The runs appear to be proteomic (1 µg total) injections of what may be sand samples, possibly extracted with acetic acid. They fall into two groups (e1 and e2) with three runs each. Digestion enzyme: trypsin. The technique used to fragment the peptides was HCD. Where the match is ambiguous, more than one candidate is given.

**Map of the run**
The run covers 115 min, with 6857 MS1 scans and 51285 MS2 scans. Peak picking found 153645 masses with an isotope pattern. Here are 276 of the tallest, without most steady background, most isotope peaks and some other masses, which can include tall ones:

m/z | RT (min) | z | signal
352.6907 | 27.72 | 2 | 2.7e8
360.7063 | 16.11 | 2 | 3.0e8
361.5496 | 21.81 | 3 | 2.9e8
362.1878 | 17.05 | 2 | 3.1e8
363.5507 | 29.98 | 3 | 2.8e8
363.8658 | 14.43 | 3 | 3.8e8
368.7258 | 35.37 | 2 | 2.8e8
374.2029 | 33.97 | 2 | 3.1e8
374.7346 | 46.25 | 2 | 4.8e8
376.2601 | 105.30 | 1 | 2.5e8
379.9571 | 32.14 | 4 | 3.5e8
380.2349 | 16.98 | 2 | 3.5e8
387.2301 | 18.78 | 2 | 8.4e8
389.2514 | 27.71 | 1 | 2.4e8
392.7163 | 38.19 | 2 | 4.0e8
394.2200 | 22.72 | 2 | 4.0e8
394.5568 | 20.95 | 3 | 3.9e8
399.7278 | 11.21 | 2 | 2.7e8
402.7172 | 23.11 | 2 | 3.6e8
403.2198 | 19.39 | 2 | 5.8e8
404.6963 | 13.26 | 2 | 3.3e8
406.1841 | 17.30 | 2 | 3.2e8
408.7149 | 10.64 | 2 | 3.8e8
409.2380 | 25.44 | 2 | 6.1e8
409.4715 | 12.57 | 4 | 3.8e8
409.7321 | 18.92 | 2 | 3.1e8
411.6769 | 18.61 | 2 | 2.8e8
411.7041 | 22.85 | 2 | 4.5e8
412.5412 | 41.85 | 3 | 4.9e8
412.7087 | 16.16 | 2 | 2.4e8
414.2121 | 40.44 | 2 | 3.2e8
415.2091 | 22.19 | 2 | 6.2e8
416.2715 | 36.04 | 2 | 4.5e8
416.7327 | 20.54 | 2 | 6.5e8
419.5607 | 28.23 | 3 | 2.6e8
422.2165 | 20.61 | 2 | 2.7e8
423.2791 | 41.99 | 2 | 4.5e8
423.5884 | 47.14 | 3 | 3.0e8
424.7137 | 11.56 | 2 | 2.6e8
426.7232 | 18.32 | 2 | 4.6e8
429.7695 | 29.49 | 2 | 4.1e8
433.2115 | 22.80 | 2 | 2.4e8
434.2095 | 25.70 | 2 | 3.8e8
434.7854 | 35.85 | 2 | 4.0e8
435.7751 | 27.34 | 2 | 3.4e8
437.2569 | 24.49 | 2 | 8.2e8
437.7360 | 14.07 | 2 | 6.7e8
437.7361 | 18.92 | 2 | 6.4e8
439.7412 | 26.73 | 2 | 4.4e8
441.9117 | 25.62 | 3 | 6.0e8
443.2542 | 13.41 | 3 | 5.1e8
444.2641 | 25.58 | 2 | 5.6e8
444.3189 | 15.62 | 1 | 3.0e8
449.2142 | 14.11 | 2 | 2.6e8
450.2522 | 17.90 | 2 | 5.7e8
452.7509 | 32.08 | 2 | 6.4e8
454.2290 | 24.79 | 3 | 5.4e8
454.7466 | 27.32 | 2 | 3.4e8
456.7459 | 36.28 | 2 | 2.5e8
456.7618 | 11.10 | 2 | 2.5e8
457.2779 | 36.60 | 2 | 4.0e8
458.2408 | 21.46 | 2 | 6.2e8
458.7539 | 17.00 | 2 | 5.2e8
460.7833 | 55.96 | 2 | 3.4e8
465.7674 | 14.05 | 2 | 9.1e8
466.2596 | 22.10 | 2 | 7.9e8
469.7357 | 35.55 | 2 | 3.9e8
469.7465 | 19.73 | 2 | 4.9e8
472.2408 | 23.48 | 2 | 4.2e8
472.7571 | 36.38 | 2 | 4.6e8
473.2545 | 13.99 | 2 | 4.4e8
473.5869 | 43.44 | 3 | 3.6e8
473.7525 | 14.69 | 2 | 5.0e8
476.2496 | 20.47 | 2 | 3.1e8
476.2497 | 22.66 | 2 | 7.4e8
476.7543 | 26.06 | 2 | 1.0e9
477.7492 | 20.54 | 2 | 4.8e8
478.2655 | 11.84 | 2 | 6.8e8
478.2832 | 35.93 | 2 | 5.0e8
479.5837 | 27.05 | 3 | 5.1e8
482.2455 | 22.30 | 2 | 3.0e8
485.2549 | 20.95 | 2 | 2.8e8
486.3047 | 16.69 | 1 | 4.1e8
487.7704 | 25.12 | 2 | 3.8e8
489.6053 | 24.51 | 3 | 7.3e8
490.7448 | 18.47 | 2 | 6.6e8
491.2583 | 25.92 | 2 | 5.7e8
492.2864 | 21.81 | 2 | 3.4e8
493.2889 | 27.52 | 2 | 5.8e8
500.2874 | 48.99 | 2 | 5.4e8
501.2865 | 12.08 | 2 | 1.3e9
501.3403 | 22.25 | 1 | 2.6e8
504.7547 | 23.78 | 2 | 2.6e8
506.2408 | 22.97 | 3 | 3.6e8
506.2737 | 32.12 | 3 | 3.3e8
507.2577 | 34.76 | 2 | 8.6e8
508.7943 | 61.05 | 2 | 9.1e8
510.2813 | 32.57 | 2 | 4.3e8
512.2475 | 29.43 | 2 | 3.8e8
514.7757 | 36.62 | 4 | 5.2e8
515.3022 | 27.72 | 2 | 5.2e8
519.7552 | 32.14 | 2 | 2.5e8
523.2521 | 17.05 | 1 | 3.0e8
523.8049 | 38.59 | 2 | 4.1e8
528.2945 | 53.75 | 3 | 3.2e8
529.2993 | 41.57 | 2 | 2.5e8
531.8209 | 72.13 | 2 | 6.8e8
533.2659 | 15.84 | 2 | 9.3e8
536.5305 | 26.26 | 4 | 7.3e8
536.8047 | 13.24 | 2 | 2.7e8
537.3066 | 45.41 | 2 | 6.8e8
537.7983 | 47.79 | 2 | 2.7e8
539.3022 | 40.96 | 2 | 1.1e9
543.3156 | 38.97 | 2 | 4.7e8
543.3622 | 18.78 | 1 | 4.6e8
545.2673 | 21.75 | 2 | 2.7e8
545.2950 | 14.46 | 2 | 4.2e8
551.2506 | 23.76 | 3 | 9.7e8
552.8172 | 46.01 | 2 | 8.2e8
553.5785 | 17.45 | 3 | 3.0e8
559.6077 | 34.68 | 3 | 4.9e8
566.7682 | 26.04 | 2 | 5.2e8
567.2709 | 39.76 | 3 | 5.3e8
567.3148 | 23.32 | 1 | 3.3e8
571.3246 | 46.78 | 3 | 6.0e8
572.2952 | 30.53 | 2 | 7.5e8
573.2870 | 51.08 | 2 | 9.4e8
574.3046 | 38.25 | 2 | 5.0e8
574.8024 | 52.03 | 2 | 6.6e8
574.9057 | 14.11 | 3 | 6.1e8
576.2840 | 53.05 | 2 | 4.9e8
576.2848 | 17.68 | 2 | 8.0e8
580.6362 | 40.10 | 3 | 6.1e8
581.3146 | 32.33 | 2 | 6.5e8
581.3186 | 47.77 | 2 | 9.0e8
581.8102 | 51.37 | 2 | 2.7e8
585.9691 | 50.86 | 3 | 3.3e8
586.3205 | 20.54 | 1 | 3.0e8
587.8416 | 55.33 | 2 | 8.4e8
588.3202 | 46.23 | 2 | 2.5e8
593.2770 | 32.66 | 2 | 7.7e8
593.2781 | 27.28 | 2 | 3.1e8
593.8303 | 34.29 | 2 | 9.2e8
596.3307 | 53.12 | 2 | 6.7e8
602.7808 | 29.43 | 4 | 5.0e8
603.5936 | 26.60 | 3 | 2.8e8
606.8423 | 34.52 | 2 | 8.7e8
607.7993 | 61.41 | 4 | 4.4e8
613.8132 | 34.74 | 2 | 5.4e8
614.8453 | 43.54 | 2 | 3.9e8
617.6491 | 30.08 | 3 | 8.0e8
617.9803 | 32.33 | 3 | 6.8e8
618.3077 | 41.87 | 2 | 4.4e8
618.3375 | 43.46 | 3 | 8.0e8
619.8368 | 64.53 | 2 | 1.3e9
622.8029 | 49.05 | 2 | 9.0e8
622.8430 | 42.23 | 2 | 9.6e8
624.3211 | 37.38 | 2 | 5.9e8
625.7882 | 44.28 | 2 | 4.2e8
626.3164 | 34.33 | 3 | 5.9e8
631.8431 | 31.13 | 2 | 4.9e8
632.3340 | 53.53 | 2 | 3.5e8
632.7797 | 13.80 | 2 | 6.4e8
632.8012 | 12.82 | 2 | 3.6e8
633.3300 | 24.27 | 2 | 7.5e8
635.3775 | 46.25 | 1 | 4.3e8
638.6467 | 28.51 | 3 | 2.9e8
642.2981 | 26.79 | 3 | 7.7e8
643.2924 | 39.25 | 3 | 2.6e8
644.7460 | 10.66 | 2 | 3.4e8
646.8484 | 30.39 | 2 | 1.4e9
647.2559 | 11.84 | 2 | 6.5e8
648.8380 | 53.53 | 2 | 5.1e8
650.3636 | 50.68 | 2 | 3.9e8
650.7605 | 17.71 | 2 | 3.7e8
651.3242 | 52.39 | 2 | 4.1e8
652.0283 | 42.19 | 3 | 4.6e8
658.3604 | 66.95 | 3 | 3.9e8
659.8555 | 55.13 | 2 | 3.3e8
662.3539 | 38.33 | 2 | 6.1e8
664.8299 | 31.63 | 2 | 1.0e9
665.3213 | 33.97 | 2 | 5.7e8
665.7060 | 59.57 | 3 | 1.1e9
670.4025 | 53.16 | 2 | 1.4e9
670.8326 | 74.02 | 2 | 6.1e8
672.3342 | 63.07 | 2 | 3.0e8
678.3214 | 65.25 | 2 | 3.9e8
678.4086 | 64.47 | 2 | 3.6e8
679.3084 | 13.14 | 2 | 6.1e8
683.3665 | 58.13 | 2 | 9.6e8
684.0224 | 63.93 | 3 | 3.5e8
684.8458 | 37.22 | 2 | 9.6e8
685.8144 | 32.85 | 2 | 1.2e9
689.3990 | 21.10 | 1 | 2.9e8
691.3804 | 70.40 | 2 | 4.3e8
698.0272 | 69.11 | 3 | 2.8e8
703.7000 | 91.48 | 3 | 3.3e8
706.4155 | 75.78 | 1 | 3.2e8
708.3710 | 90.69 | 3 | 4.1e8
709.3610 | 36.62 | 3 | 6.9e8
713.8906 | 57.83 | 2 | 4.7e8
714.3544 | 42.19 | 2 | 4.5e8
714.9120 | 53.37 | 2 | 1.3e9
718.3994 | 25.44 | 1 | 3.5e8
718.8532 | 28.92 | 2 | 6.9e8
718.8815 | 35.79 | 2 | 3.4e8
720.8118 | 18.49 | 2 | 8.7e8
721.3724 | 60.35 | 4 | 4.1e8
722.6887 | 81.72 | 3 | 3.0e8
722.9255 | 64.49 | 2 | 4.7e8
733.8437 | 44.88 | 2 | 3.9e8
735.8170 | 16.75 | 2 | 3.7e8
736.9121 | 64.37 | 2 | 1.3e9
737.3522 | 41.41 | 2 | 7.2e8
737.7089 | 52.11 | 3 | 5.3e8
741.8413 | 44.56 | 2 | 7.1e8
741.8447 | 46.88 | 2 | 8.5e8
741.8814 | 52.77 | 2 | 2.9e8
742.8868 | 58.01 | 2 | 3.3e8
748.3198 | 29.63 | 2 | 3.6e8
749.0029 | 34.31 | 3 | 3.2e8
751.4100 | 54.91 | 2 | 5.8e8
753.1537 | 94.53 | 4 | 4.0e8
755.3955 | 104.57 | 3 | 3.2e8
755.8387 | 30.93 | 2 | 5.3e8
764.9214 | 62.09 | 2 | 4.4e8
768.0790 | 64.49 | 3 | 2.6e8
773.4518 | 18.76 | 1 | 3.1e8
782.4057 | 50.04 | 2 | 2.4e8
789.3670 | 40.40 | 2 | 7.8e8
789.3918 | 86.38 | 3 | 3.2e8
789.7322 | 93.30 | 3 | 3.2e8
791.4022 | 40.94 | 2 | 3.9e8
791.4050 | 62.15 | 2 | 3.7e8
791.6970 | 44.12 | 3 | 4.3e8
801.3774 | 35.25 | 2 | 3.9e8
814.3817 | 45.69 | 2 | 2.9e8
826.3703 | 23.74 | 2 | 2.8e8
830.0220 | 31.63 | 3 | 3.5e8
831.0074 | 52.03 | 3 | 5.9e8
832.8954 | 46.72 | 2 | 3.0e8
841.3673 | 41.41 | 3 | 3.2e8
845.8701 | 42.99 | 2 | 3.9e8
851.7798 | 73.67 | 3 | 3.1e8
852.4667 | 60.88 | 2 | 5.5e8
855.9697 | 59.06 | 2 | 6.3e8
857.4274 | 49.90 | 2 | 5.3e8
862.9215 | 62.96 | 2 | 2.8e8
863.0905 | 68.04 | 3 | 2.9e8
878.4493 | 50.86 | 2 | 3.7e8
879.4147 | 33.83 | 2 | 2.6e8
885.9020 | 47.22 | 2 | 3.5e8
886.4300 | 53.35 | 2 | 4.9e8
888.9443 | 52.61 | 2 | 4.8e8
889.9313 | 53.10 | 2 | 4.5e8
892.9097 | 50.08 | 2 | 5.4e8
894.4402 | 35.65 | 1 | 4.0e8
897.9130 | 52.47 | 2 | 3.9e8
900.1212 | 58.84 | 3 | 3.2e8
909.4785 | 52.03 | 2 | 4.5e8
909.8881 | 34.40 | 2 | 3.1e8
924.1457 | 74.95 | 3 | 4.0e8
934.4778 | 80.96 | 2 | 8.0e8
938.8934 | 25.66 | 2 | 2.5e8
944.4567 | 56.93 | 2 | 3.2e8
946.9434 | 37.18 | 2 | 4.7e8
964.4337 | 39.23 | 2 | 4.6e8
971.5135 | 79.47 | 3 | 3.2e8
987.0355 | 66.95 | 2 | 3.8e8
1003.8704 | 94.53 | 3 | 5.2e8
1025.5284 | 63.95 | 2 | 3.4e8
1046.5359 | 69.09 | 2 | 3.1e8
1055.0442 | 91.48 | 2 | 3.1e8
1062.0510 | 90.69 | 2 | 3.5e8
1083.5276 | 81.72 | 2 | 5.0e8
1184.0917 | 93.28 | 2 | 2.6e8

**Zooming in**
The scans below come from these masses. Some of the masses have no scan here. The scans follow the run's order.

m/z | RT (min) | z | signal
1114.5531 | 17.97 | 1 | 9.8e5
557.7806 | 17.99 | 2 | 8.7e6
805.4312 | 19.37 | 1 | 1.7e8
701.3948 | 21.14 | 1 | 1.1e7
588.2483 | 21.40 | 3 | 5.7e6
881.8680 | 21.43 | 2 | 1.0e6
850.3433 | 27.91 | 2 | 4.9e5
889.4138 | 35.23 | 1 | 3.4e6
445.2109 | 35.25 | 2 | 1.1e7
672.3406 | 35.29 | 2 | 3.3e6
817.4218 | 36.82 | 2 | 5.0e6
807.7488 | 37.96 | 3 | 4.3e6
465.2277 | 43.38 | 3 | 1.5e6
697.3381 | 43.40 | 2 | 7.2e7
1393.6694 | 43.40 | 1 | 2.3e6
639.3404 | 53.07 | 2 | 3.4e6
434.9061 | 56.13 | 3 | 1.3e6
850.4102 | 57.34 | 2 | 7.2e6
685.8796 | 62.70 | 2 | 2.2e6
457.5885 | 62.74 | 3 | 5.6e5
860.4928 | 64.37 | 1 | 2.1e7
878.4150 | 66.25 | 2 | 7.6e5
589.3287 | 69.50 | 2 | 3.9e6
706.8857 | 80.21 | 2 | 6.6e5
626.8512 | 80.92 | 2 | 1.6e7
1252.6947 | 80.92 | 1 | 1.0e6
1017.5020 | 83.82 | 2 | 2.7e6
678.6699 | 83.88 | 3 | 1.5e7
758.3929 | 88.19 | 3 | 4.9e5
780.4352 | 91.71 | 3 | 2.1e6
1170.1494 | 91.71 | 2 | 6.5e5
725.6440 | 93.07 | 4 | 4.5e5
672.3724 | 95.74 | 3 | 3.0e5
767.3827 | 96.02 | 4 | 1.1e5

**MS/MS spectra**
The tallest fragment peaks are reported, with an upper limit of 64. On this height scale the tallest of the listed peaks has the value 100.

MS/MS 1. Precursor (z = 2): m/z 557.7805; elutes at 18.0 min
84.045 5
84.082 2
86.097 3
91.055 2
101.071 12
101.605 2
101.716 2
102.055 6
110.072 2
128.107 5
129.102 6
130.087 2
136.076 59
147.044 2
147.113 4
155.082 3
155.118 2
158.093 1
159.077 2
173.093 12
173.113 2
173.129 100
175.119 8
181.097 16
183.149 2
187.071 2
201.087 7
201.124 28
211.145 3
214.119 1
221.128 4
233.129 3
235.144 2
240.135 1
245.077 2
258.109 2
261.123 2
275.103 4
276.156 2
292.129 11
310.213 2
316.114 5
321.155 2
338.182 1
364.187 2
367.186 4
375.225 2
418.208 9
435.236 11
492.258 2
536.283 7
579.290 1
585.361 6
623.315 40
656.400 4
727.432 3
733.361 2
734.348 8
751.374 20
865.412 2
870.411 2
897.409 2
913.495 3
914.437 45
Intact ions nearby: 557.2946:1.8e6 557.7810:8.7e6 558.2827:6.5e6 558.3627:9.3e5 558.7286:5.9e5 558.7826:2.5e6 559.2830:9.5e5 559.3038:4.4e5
Top candidate: TVYQSTPYR [99%]
Annotated peaks: 175.119 (y1), 338.182 (y2), 435.236 (y3), 536.283 (y4), 623.315 (y5), 751.374 (y6), 914.437 (y7), 201.124 (b2), 364.187 (b3), 158.093 (y1-NH3), 321.155 (y2-NH3), 418.208 (y3-NH3), 733.361 (y6-H2O), 734.348 (y6-NH3), 367.186 (y6-H2O++), 897.409 (y7-NH3), 173.129 (a2), 233.129 (PY-CO internal), 261.123 (PY internal), 292.129 (YQ internal), 84.045 (Q-NH3 immonium), 101.071 (Q immonium), 136.076 (Y immonium)

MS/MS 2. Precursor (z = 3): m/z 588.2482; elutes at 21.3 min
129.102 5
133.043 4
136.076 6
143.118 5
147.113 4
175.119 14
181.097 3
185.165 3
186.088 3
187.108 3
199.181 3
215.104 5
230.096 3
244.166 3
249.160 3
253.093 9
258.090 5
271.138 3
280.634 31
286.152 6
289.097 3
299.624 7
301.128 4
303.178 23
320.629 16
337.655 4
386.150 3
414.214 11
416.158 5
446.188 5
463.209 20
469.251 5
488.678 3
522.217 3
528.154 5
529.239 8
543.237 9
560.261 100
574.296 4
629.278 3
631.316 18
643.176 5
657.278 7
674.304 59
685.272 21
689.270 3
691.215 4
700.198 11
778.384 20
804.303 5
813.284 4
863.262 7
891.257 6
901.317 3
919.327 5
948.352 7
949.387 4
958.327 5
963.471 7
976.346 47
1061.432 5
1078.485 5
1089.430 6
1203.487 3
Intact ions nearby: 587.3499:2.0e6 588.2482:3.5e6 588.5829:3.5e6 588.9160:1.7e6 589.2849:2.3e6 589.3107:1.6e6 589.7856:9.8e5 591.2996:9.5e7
Top candidate: IYHDC[Carbamidomethyl]DDGINPC[Carbamidomethyl]QR [99%]
Annotated peaks: 175.119 (y1), 303.178 (y2), 463.209 (y3), 560.261 (y4), 280.634 (y4++), 674.304 (y5), 337.655 (y5++), 414.214 (b3), 529.239 (b4), 689.270 (b5), 804.303 (b6), 919.327 (b7), 976.346 (b8), 488.678 (b8++), 1089.430 (b9), 286.152 (y2-NH3), 543.237 (y4-NH3), 657.278 (y5-NH3), 901.317 (b7-H2O), 249.160 (a2), 948.352 (a8), 1061.432 (a9), 230.096 (PC[Carbamidomethyl]-CO internal), 253.093 (HD internal), 258.090 (PC[Carbamidomethyl] internal), 289.097 (C[Carbamidomethyl]Q internal), 301.128 (YH internal), 386.150 (PC[Carbamidomethyl]Q internal), 416.158 (YHD internal), 528.154 (HDC[Carbamidomethyl]D internal), 133.043 (C(cam) immonium), 136.076 (Y immonium)

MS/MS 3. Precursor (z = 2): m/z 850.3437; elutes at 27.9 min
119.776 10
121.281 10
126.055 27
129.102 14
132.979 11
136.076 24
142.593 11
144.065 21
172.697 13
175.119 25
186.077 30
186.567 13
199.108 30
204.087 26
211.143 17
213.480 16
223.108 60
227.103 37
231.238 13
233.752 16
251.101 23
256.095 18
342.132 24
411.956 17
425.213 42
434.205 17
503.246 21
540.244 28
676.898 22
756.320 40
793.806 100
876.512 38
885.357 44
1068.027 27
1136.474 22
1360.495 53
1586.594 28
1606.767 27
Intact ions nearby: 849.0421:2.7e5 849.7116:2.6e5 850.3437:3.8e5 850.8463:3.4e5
Top candidate: IPEDDNMETDDYSR [99%]
Annotated peaks: 175.119 (y1), 425.213 (y3), 540.244 (y4), 756.320 (y6), 885.357 (y7), 1360.495 (y11), 1586.594 (y13), 793.806 (y13++), 211.143 (b2), 136.076 (Y immonium)

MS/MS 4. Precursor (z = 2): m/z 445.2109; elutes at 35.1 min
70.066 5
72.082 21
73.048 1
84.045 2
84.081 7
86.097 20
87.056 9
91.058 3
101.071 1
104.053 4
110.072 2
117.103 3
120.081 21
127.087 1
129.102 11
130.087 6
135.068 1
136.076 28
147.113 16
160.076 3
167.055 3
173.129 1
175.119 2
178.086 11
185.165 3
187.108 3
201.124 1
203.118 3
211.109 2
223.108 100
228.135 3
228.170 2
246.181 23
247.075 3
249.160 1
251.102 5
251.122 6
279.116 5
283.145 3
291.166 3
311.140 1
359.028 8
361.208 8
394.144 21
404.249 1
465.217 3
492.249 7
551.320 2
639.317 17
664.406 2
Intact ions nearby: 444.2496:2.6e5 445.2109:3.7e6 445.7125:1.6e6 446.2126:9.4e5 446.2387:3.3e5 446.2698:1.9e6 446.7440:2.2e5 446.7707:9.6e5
Top candidate: SYFMDVK [99%]
Annotated peaks: 147.113 (y1), 246.181 (y2), 361.208 (y3), 492.249 (y4), 639.317 (y5), 251.102 (b2), 129.102 (y1-H2O), 130.087 (y1-NH3), 228.170 (y2-H2O), 223.108 (a2), 247.075 (MD internal), 251.122 (FM-CO internal), 279.116 (FM internal), 283.145 (YF-CO internal), 311.140 (YF internal), 394.144 (FMD internal), 72.082 (V immonium), 84.081 (K-NH3 immonium), 104.053 (M immonium), 120.081 (F immonium), 136.076 (Y immonium)

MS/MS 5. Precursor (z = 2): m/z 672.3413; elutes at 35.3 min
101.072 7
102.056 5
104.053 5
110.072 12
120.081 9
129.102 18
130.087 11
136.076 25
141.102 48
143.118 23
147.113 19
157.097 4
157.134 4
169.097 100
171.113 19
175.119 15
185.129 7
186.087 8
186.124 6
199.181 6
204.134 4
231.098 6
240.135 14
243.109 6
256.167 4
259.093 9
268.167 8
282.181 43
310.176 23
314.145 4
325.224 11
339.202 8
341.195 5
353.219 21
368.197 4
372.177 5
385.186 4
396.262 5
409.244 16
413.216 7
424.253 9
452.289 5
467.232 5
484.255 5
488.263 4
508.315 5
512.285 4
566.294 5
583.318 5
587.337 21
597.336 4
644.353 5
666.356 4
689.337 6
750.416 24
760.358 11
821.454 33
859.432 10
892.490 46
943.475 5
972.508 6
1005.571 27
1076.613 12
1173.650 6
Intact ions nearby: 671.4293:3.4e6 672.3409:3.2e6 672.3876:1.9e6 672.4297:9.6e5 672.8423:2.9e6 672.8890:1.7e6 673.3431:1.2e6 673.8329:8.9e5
Top candidate: GLTENNAGVFHGK [98%]
Annotated peaks: 147.113 (y1), 204.134 (y2), 341.195 (y3), 488.263 (y4), 587.337 (y5), 644.353 (y6), 943.475 (y9), 171.113 (b2), 129.102 (y1-H2O), 130.087 (y1-NH3), 186.124 (y2-H2O), 143.118 (a2), 102.056 (E immonium), 110.072 (H immonium), 120.081 (F immonium)

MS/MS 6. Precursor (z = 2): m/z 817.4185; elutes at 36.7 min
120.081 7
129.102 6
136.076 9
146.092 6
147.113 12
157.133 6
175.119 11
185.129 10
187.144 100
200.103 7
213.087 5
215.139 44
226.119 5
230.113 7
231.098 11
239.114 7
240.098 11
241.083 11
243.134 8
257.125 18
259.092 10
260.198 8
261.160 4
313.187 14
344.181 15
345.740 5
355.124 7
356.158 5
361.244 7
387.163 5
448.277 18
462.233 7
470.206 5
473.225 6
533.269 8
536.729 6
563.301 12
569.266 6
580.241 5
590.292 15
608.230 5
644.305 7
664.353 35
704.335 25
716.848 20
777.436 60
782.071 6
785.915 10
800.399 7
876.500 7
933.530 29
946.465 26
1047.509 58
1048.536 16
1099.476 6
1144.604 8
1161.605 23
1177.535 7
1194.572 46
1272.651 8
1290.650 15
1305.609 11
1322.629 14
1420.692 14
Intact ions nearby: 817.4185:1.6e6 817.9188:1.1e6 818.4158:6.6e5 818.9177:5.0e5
Top candidate: TLEENNGVLTDSTLK [99%]
Annotated peaks: 147.113 (y1), 260.198 (y2), 361.244 (y3), 448.277 (y4), 563.301 (y5), 664.353 (y6), 777.436 (y7), 876.500 (y8), 933.530 (y9), 1161.605 (y11), 1290.650 (y12), 215.139 (b2), 344.181 (b3), 473.225 (b4), 129.102 (y1-H2O), 1272.651 (y12-H2O), 187.144 (a2), 231.098 (EE-CO internal), 241.083 (EE-H2O internal), 243.134 (LE internal), 259.092 (EE internal)

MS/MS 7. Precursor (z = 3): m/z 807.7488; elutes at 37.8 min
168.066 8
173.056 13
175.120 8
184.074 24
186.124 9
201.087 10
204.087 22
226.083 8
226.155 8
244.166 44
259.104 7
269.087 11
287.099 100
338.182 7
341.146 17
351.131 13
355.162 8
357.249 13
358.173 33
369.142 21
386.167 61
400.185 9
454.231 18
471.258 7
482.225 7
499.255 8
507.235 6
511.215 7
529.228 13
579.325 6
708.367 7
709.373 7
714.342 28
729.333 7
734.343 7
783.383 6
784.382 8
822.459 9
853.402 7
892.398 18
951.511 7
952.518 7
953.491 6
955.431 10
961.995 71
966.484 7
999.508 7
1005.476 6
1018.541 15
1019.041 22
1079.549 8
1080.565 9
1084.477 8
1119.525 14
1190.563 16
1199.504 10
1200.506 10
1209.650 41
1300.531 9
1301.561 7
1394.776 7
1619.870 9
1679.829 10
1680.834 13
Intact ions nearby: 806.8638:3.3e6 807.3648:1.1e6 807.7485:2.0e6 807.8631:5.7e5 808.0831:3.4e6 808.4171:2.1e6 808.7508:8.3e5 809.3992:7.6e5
Top candidate: DGNVIPTNSEGKPIDENGQVLPK [90%]
Annotated peaks: 244.166 (y2), 357.249 (y3), 999.508 (y9), 1209.650 (y11), 1394.776 (y13), 961.995 (y18++), 1018.541 (y19++), 173.056 (b2), 287.099 (b3), 386.167 (b4), 499.255 (b5), 226.155 (y2-H2O), 269.087 (b3-H2O), 369.142 (b4-NH3), 482.225 (b5-NH3), 259.104 (a3), 358.173 (a4), 471.258 (a5), 186.124 (GK internal), 400.185 (PTNS internal), 529.228 (PTNSE internal), 1019.041 (y19++ 13C)

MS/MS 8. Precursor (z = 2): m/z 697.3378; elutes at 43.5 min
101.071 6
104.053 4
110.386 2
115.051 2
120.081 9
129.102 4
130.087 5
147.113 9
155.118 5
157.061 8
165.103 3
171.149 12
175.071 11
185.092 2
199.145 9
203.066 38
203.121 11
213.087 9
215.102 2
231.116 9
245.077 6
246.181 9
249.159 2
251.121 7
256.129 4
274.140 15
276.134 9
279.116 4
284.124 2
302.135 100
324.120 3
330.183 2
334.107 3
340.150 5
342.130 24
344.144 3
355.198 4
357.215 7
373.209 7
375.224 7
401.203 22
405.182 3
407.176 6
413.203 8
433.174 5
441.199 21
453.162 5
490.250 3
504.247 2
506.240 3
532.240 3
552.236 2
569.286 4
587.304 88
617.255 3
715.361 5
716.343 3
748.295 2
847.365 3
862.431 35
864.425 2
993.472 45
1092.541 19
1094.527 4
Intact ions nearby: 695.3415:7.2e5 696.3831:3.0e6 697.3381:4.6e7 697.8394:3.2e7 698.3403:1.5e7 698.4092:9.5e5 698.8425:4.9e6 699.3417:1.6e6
Top candidate: SDVVMFQPDEVK [99%]
Annotated peaks: 147.113 (y1), 246.181 (y2), 375.224 (y3), 490.250 (y4), 587.304 (y5), 715.361 (y6), 862.431 (y7), 993.472 (y8), 1092.541 (y9), 203.066 (b2), 302.135 (b3), 401.203 (b4), 532.240 (b5), 129.102 (y1-H2O), 130.087 (y1-NH3), 357.215 (y3-H2O), 284.124 (b3-H2O), 175.071 (a2), 274.140 (a3), 373.209 (a4), 504.247 (a5), 171.149 (VV-CO internal), 185.092 (PD-CO internal), 199.145 (VV internal), 203.121 (VM-CO internal), 213.087 (PD internal), 215.102 (DV internal), 231.116 (VM internal), 245.077 (DE internal), 251.121 (MF-CO internal), 276.134 (FQ internal), 279.116 (MF internal), 324.120 (PDE-H2O internal), 330.183 (VVM internal), 342.130 (PDE internal), 344.144 (DEV internal), 407.176 (MFQ internal), 441.199 (PDEV internal), 506.240 (VMFQ internal), 101.071 (Q immonium), 104.053 (M immonium), 120.081 (F immonium)

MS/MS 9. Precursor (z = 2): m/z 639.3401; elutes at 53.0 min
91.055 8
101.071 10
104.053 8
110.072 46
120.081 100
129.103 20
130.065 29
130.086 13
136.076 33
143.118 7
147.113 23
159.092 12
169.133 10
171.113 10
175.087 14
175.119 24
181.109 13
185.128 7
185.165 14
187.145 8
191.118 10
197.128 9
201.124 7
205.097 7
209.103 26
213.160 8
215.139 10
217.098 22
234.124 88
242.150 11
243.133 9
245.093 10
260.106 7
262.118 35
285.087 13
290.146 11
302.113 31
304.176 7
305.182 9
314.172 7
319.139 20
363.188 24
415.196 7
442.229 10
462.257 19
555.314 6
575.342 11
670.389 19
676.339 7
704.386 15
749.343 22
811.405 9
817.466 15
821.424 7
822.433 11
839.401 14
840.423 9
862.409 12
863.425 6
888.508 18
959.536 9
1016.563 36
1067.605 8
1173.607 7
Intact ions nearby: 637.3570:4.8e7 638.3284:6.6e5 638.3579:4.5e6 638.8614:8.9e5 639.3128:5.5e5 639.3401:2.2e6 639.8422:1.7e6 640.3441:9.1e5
Top candidate: NFGAALEIVTDK [99%]
Annotated peaks: 147.113 (y1), 363.188 (y3), 462.257 (y4), 575.342 (y5), 704.386 (y6), 817.466 (y7), 888.508 (y8), 959.536 (y9), 1016.563 (y10), 262.118 (b2), 319.139 (b3), 129.103 (y1-H2O), 130.086 (y1-NH3), 245.093 (b2-NH3), 302.113 (b3-NH3), 234.124 (a2), 185.128 (AL internal), 185.165 (IV-CO internal), 201.124 (VT internal), 205.097 (FG internal), 213.160 (IV internal), 215.139 (LE-CO internal), 243.133 (LE internal), 314.172 (ALE internal), 120.081 (F immonium)

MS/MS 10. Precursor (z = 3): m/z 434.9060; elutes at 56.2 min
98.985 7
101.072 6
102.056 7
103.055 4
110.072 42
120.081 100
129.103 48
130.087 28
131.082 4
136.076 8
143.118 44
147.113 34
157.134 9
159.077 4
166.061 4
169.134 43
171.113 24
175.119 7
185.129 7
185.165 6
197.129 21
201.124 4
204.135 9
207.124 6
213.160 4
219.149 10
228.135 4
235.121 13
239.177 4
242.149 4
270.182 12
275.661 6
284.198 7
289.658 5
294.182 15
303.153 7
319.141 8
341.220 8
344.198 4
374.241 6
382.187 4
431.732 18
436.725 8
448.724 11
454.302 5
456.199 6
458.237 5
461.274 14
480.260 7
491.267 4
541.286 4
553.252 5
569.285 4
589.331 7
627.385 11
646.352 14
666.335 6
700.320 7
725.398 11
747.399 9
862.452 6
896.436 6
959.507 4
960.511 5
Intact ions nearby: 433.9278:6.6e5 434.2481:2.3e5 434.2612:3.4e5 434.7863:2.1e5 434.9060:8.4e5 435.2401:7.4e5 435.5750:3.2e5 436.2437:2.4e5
Top candidate: PVFPHGFNIFK [99%]
Annotated peaks: 147.113 (y1), 294.182 (y2), 204.135 (y3++), 725.398 (y6), 862.452 (y7), 431.732 (y7++), 959.507 (y8), 480.260 (y8++), 197.129 (b2), 344.198 (b3), 289.658 (b5++), 896.436 (b8), 448.724 (b8++), 129.103 (y1-H2O), 130.087 (y1-NH3), 169.134 (a2), 207.124 (PH-CO internal), 228.135 (NI internal), 235.121 (PH internal), 319.141 (GFN internal), 382.187 (FPH internal), 456.199 (HGFN internal), 553.252 (PHGFN internal), 666.335 (PHGFNI internal), 110.072 (H immonium), 120.081 (F immonium), 960.511 (y8 13C)

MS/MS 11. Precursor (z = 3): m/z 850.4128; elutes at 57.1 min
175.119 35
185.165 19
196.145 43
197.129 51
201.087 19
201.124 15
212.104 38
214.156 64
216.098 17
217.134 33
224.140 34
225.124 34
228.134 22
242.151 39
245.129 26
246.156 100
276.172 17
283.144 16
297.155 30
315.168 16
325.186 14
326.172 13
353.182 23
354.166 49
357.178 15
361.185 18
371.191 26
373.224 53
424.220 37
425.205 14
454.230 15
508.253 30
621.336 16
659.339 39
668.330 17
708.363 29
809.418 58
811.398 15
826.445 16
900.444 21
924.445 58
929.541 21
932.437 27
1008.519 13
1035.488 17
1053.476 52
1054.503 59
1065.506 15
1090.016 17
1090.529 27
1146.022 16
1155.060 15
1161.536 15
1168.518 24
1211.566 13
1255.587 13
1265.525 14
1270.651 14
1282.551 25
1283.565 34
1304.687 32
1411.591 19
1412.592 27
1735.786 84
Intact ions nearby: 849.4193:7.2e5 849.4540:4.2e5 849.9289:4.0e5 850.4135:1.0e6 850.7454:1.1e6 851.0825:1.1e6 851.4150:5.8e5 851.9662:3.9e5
Top candidate: QLEAPFKPNIENDEDTSLFDAR [99%]
Annotated peaks: 175.119 (y1), 246.156 (y2), 361.185 (y3), 508.253 (y4), 621.336 (y5), 708.363 (y6), 809.418 (y7), 924.445 (y8), 1053.476 (y9), 1168.518 (y10), 1282.551 (y11), 1411.591 (y12), 1735.786 (y15), 932.437 (y16++), 1054.503 (y18++), 1090.016 (y19++), 242.151 (b2), 371.191 (b3), 1035.488 (y9-H2O), 1265.525 (y11-NH3), 1146.022 (y20-NH3++), 224.140 (b2-H2O), 225.124 (b2-NH3), 353.182 (b3-H2O), 354.166 (b3-NH3), 424.220 (b4-H2O), 425.205 (b4-NH3), 668.330 (b6-H2O), 1008.519 (b9-NH3), 214.156 (a2), 201.087 (EA internal), 201.124 (SL internal), 212.104 (PN internal), 217.134 (PF-CO internal), 228.134 (NI internal), 245.129 (PF internal), 276.172 (FK internal), 325.186 (PNI internal), 357.178 (NIE internal), 373.224 (PFK internal), 454.230 (PNIE internal), 1283.565 (y11 13C), 1412.592 (y12 13C)

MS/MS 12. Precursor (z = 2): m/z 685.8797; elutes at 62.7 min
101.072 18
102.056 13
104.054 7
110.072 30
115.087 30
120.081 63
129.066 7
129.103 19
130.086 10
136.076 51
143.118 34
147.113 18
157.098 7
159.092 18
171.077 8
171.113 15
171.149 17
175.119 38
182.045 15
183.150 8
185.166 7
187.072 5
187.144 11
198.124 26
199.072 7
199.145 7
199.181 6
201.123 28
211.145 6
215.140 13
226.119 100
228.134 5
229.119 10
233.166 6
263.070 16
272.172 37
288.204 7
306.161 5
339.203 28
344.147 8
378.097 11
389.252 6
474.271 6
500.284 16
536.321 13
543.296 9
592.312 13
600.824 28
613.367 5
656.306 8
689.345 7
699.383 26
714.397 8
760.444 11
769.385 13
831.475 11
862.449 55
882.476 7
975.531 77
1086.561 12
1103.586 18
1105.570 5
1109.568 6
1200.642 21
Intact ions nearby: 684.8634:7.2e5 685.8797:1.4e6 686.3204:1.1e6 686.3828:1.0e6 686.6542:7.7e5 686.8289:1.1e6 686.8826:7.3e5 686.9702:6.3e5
Top candidate: AVPQLYYFTIR [99%]
Annotated peaks: 175.119 (y1), 288.204 (y2), 389.252 (y3), 536.321 (y4), 699.383 (y5), 862.449 (y6), 975.531 (y7), 1103.586 (y8), 1200.642 (y9), 600.824 (y9++), 171.113 (b2), 1086.561 (y8-NH3), 543.296 (y8-H2O++), 592.312 (y9-NH3++), 143.118 (a2), 187.144 (TI-CO internal), 198.124 (PQ-CO internal), 215.140 (TI internal), 226.119 (PQ internal), 339.203 (PQL internal), 101.072 (Q immonium), 120.081 (F immonium), 136.076 (Y immonium)
Apparently also in the isolation window: DM[Oxidation]DYAFLPIDR, charge 2, m/z 686.32; its peaks: 263.070 (b2), 378.097 (b3), 500.284 (y4), 613.367 (y5), 831.475 (y7), 1109.568 (y9)

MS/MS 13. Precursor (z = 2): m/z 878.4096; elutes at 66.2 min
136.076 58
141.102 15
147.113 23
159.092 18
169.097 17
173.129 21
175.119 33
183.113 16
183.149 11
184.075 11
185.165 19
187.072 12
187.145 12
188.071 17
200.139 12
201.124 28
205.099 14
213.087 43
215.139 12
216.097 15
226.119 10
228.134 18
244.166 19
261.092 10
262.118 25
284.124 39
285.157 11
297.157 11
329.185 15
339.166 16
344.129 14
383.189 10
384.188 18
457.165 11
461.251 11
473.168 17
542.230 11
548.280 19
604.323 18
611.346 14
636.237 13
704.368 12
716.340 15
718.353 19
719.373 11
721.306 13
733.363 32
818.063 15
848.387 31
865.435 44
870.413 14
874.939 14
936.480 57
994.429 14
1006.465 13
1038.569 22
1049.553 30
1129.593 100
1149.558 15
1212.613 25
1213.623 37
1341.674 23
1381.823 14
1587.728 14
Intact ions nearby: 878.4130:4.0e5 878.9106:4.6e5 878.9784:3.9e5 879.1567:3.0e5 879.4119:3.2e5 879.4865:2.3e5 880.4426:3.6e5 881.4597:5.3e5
Top candidate: APDMEYLAFNMAVQR [90%]
Annotated peaks: 175.119 (y1), 604.323 (y5), 865.435 (y7), 936.480 (y8), 1049.553 (y9), 1212.613 (y10), 1341.674 (y11), 1587.728 (y13), 169.097 (b2), 284.124 (b3), 141.102 (a2), 344.129 (PDM internal), 473.168 (PDME internal), 636.237 (PDMEY internal), 136.076 (Y immonium), 1213.623 (y10 13C)

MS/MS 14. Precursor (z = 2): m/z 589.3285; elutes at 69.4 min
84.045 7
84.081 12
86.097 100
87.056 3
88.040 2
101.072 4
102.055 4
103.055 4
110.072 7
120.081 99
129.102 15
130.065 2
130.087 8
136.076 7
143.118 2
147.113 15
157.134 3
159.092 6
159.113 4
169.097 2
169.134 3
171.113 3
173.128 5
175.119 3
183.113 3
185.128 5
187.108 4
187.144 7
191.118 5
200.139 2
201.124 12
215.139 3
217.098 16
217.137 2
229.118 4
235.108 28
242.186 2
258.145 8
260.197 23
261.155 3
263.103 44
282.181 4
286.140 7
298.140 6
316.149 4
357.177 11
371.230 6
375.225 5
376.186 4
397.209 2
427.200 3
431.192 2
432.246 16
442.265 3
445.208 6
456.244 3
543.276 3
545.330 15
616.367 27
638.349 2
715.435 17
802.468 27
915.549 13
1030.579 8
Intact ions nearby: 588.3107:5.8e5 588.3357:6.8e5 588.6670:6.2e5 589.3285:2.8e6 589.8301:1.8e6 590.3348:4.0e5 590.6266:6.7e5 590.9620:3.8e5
Top candidate: FDLSVALGDLK [99%]
Annotated peaks: 147.113 (y1), 260.197 (y2), 375.225 (y3), 432.246 (y4), 545.330 (y5), 616.367 (y6), 715.435 (y7), 802.468 (y8), 915.549 (y9), 1030.579 (y10), 263.103 (b2), 376.186 (b3), 129.102 (y1-H2O), 130.087 (y1-NH3), 242.186 (y2-H2O), 445.208 (b4-H2O), 235.108 (a2), 143.118 (VA-CO internal), 157.134 (AL-CO internal), 159.113 (SV-CO internal), 169.097 (SV-H2O internal), 171.113 (VA internal), 173.128 (LS-CO internal), 183.113 (LS-H2O internal), 185.128 (AL internal), 187.108 (SV internal), 201.124 (LS internal), 229.118 (DL internal), 258.145 (SVA internal), 286.140 (LGD internal), 298.140 (DLS-H2O internal), 316.149 (DLS internal), 357.177 (ALGD internal), 371.230 (LSVA internal), 84.081 (K-NH3 immonium), 86.097 (L/I immonium), 88.040 (D immonium), 120.081 (F immonium)

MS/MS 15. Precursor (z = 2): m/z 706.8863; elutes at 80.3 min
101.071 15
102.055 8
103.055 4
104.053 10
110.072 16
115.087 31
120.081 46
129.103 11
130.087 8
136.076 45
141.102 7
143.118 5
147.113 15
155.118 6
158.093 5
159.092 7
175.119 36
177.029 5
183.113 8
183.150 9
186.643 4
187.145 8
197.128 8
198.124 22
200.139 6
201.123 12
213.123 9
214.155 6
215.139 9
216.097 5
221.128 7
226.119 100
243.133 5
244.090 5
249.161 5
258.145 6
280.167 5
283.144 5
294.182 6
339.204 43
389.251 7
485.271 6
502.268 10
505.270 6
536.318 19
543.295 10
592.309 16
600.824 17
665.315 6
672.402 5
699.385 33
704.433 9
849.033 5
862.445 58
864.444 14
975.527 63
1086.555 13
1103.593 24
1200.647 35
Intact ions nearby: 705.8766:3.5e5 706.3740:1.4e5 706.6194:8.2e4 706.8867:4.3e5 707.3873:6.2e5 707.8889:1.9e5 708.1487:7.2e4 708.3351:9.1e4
Against scan 12, the neutral mass is about 42.01 Da heavier. Shared peaks include scan 12's y3, y4, y5, y6, y7, y8, y9 and y9++. Shifted by that mass: scan 12's b2 to 213.123.
Top candidate: [Acetyl]-AVPQLYYFTIR [99%]
Annotated peaks: 175.119 (y1), 389.251 (y3), 536.318 (y4), 699.385 (y5), 862.445 (y6), 975.527 (y7), 1103.593 (y8), 1200.647 (y9), 600.824 (y9++), 213.123 (b2), 158.093 (y1-NH3), 1086.555 (y8-NH3), 543.295 (y8-H2O++), 592.309 (y9-NH3++), 187.145 (TI-CO internal), 197.128 (VP internal), 198.124 (PQ-CO internal), 215.139 (TI internal), 226.119 (PQ internal), 339.204 (PQL internal), 502.268 (PQLY internal), 101.071 (Q immonium), 120.081 (F immonium), 136.076 (Y immonium)

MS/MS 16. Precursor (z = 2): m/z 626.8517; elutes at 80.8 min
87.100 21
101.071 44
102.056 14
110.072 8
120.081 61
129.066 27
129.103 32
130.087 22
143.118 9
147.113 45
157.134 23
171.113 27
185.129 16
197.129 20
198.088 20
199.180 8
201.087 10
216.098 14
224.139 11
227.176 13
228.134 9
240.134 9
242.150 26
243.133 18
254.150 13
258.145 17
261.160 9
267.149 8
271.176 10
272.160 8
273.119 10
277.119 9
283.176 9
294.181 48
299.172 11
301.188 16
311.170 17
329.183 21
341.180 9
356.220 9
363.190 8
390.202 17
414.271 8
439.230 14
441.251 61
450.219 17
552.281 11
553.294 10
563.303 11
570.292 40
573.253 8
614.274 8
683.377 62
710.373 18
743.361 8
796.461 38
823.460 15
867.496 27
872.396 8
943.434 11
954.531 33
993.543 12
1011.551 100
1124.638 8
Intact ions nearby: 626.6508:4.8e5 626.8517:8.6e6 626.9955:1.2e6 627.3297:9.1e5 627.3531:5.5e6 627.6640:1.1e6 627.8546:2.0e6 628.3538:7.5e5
Top candidate: GALGSAILEFFK [99%]
Annotated peaks: 147.113 (y1), 294.181 (y2), 441.251 (y3), 570.292 (y4), 683.377 (y5), 796.461 (y6), 867.496 (y7), 954.531 (y8), 1011.551 (y9), 1124.638 (y10), 129.066 (b2), 242.150 (b3), 299.172 (b4), 129.103 (y1-H2O), 130.087 (y1-NH3), 552.281 (y4-H2O), 993.543 (y9-H2O), 224.139 (b3-H2O), 439.230 (b6-H2O), 101.071 (a2), 271.176 (a4), 143.118 (LG-CO internal), 157.134 (AL-CO internal), 171.113 (LG internal), 185.129 (AL internal), 198.088 (GSA-H2O internal), 199.180 (IL-CO internal), 216.098 (GSA internal), 227.176 (IL internal), 240.134 (LGS-H2O internal), 243.133 (LE internal), 254.150 (SAI-H2O internal), 258.145 (LGS internal), 272.160 (SAI internal), 277.119 (EF internal), 329.183 (ALGS internal), 356.220 (ILE internal), 390.202 (LEF internal), 102.056 (E immonium), 120.081 (F immonium)

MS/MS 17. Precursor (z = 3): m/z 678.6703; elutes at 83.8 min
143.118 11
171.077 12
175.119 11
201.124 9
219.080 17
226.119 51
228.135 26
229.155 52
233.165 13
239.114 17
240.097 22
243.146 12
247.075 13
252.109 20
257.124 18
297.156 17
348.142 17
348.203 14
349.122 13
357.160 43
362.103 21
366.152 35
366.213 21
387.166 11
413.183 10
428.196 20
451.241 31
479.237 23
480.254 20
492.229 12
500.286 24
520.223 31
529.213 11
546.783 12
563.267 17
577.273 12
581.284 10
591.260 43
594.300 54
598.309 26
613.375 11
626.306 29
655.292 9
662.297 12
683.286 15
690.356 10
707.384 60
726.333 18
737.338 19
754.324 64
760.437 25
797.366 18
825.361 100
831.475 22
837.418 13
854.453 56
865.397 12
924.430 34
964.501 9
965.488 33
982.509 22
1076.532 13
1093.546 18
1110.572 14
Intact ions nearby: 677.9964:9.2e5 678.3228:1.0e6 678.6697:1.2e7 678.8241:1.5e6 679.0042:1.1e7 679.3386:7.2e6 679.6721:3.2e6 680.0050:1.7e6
Top candidate: APQMYYAVQQFLNNHPL [99%]
Annotated peaks: 229.155 (y2), 366.213 (y3), 480.254 (y4), 594.300 (y5), 707.384 (y6), 854.453 (y7), 982.509 (y8), 1110.572 (y9), 297.156 (b3), 428.196 (b4), 591.260 (b5), 754.324 (b6), 825.361 (b7), 924.430 (b8), 348.203 (y3-H2O), 577.273 (y5-NH3), 690.356 (y6-NH3), 965.488 (y8-NH3), 1093.546 (y9-NH3), 563.267 (a5), 726.333 (a6), 797.366 (a7), 226.119 (PQ internal), 228.135 (VQ internal), 252.109 (NH internal), 257.124 (QQ internal), 357.160 (PQM internal), 366.152 (NNH internal), 479.237 (LNNH internal), 520.223 (PQMY internal), 529.213 (MYYA internal), 683.286 (PQMYY internal)

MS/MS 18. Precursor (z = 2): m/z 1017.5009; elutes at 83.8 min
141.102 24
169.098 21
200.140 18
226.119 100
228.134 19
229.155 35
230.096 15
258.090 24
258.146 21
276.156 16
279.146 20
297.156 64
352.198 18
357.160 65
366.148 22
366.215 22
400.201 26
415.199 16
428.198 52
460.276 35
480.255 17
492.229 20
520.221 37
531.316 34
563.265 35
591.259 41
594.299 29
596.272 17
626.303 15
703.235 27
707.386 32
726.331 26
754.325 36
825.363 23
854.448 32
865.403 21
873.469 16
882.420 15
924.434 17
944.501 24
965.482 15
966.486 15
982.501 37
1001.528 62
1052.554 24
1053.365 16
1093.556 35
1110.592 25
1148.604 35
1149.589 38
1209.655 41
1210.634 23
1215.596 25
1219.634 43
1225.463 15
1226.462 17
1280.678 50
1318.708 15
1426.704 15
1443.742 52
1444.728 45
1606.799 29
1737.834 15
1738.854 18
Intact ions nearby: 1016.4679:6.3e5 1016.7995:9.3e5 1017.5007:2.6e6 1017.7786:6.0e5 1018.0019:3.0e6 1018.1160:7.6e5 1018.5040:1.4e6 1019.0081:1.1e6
Same neutral mass as scan 17, at another charge and at about the same time. The peaks in common include that scan's b8, y2, y3, y4, y5, y6, y7 and y8.
Top candidate: APQMYYAVQQFLNNHPL [99%]
Annotated peaks: 229.155 (y2), 366.215 (y3), 480.255 (y4), 594.299 (y5), 707.386 (y6), 854.448 (y7), 982.501 (y8), 1209.655 (y10), 1280.678 (y11), 1443.742 (y12), 1606.799 (y13), 1737.834 (y14), 169.098 (b2), 297.156 (b3), 428.198 (b4), 591.259 (b5), 754.325 (b6), 825.363 (b7), 924.434 (b8), 965.482 (y8-NH3), 1093.556 (y9-NH3), 1426.704 (y12-NH3), 279.146 (b3-H2O), 141.102 (a2), 400.201 (a4), 563.265 (a5), 726.331 (a6), 200.140 (VQ-CO internal), 226.119 (PQ internal), 228.134 (VQ internal), 357.160 (PQM internal), 520.221 (PQMY internal), 966.486 (y8-NH3 13C)

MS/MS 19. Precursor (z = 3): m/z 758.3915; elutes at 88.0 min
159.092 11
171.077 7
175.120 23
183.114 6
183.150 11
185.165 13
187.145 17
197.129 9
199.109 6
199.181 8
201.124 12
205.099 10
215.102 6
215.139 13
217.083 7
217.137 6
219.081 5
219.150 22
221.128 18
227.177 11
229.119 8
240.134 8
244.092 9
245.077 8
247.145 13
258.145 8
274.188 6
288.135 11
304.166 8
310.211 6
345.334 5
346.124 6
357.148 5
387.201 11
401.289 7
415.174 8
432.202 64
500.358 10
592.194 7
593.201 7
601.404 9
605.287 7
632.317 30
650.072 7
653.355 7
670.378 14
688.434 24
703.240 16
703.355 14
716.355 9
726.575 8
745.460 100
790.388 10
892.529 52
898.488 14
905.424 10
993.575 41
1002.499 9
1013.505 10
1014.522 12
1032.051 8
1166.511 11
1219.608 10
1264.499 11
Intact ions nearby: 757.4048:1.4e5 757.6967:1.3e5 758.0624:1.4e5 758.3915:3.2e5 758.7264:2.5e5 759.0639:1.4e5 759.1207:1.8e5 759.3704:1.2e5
Top candidate: VFGTVTEDMDALTFGSTVLLR as its M+1 isotope [99%]
Annotated peaks: 175.120 (y1), 401.289 (y3), 500.358 (y4), 601.404 (y5), 688.434 (y6), 745.460 (y7), 892.529 (y8), 993.575 (y9), 1013.505 (y19++), 247.145 (b2), 304.166 (b3), 1166.511 (b11), 387.201 (b4-H2O), 716.355 (b7-H2O), 219.150 (a2), 240.134 (GTV-H2O internal), 258.145 (GTV internal), 346.124 (TED internal)

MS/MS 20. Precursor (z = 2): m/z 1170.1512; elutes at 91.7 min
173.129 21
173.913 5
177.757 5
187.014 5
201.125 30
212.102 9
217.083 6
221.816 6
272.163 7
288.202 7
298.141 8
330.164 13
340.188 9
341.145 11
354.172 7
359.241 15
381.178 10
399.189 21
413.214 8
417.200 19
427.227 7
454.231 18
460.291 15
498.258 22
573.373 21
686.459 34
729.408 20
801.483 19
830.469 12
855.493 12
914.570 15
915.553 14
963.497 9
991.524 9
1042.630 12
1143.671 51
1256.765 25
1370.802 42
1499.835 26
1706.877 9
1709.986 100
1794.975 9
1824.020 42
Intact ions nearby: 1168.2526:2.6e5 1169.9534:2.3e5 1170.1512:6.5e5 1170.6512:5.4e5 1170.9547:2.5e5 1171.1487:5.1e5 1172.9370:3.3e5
Top candidate: SLESVNPLENLTQLDILTAIR [99%]
Annotated peaks: 288.202 (y2), 359.241 (y3), 460.291 (y4), 573.373 (y5), 686.459 (y6), 801.483 (y7), 914.570 (y8), 1042.630 (y9), 1143.671 (y10), 1256.765 (y11), 1370.802 (y12), 1499.835 (y13), 1709.986 (y15), 855.493 (y15++), 1824.020 (y16), 201.125 (b2), 330.164 (b3), 417.200 (b4), 399.189 (b4-H2O), 498.258 (b5-H2O), 173.129 (a2), 212.102 (NP internal), 217.083 (ES internal), 340.188 (PLE internal), 454.231 (NPLE internal)

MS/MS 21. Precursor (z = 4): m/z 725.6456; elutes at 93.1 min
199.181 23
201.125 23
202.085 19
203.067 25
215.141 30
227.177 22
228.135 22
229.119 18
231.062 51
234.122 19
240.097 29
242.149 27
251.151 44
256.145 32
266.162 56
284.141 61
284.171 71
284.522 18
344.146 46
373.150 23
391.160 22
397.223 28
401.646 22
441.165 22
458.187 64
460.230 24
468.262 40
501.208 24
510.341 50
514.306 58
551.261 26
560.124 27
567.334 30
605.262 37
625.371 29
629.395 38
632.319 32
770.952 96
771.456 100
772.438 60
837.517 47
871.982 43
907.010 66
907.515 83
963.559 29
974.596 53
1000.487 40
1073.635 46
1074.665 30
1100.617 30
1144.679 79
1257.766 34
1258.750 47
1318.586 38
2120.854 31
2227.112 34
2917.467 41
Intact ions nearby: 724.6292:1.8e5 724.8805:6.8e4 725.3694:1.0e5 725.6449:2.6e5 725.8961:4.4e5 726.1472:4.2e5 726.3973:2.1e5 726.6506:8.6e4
Top candidate: DDINFQQLIASNPWLAVHLVDLIHK [99%]
Annotated peaks: 284.171 (y2), 510.341 (y4), 625.371 (y5), 242.149 (y6+++), 837.517 (y7), 974.596 (y8), 1073.635 (y9), 1144.679 (y10), 1257.766 (y11), 629.395 (y11++), 770.952 (y13++), 514.306 (y13+++), 907.010 (y16++), 963.559 (y17++), 231.062 (b2), 344.146 (b3), 458.187 (b4), 605.262 (b5), 266.162 (y2-H2O), 441.165 (b4-NH3), 203.067 (a2), 199.181 (LI-CO internal), 201.125 (DI-CO internal), 227.177 (LI internal), 228.135 (IN internal), 229.119 (DI internal), 251.151 (HL internal), 256.145 (PW-CO internal), 284.141 (PW internal), 397.223 (PWL internal), 468.262 (PWLA internal), 567.334 (PWLAV internal), 771.456 (y13++ 13C), 907.515 (y16++ 13C)

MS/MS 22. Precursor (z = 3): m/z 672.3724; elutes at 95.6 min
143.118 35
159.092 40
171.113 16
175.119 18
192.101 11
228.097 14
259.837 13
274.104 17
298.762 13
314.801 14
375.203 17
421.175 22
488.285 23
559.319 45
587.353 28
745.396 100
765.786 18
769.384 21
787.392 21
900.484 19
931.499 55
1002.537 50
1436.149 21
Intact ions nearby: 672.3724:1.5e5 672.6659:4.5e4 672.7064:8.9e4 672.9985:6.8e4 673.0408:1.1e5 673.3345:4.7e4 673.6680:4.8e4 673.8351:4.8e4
Top candidate: AVASNVSSALIASVWAALER [90%]
Annotated peaks: 175.119 (y1), 488.285 (y4), 559.319 (y5), 745.396 (y6), 931.499 (y8), 1002.537 (y9), 171.113 (b2), 787.392 (b9), 900.484 (b10), 769.384 (b9-H2O), 143.118 (a2), 159.092 (W immonium)

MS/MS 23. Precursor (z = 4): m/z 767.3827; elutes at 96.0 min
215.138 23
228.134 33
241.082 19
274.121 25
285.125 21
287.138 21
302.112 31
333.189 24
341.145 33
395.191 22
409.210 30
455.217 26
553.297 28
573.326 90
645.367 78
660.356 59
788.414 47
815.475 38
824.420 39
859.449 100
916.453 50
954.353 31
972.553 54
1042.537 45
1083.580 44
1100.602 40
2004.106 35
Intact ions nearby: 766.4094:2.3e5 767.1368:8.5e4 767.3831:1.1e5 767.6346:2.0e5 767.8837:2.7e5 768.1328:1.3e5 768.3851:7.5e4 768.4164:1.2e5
Top candidate: no confident match

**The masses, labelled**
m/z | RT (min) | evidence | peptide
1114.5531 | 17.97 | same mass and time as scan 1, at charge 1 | TVYQSTPYR
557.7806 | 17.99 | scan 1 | TVYQSTPYR
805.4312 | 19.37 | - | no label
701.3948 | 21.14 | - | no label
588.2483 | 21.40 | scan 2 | IYHDC[Carbamidomethyl]DDGINPC[Carbamidomethyl]QR
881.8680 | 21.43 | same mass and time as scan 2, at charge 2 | IYHDC[Carbamidomethyl]DDGINPC[Carbamidomethyl]QR
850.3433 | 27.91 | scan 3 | IPEDDNMETDDYSR
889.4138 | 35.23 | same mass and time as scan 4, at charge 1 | SYFMDVK
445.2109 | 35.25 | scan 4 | SYFMDVK
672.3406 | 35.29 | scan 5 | GLTENNAGVFHGK
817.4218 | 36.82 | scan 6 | TLEENNGVLTDSTLK
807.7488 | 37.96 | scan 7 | DGNVIPTNSEGKPIDENGQVLPK
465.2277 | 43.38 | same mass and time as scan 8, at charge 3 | SDVVMFQPDEVK
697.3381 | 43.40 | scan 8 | SDVVMFQPDEVK
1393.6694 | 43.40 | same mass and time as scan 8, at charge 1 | SDVVMFQPDEVK
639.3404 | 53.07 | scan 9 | NFGAALEIVTDK
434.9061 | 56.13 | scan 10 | PVFPHGFNIFK
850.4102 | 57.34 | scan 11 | QLEAPFKPNIENDEDTSLFDAR
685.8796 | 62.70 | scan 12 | AVPQLYYFTIR
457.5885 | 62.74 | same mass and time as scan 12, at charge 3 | AVPQLYYFTIR
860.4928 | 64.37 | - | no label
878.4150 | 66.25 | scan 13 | APDMEYLAFNMAVQR
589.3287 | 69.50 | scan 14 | FDLSVALGDLK
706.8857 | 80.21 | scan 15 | [Acetyl]-AVPQLYYFTIR
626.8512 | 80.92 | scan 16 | GALGSAILEFFK
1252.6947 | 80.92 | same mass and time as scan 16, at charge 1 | GALGSAILEFFK
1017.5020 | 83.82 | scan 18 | APQMYYAVQQFLNNHPL
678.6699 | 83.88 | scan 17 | APQMYYAVQQFLNNHPL
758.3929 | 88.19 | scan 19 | VFGTVTEDMDALTFGSTVLLR as its M+1 isotope
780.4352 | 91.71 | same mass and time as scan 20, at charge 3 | SLESVNPLENLTQLDILTAIR
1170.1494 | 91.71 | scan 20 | SLESVNPLENLTQLDILTAIR
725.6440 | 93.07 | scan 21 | DDINFQQLIASNPWLAVHLVDLIHK
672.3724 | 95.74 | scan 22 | AVASNVSSALIASVWAALER
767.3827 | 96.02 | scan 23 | no label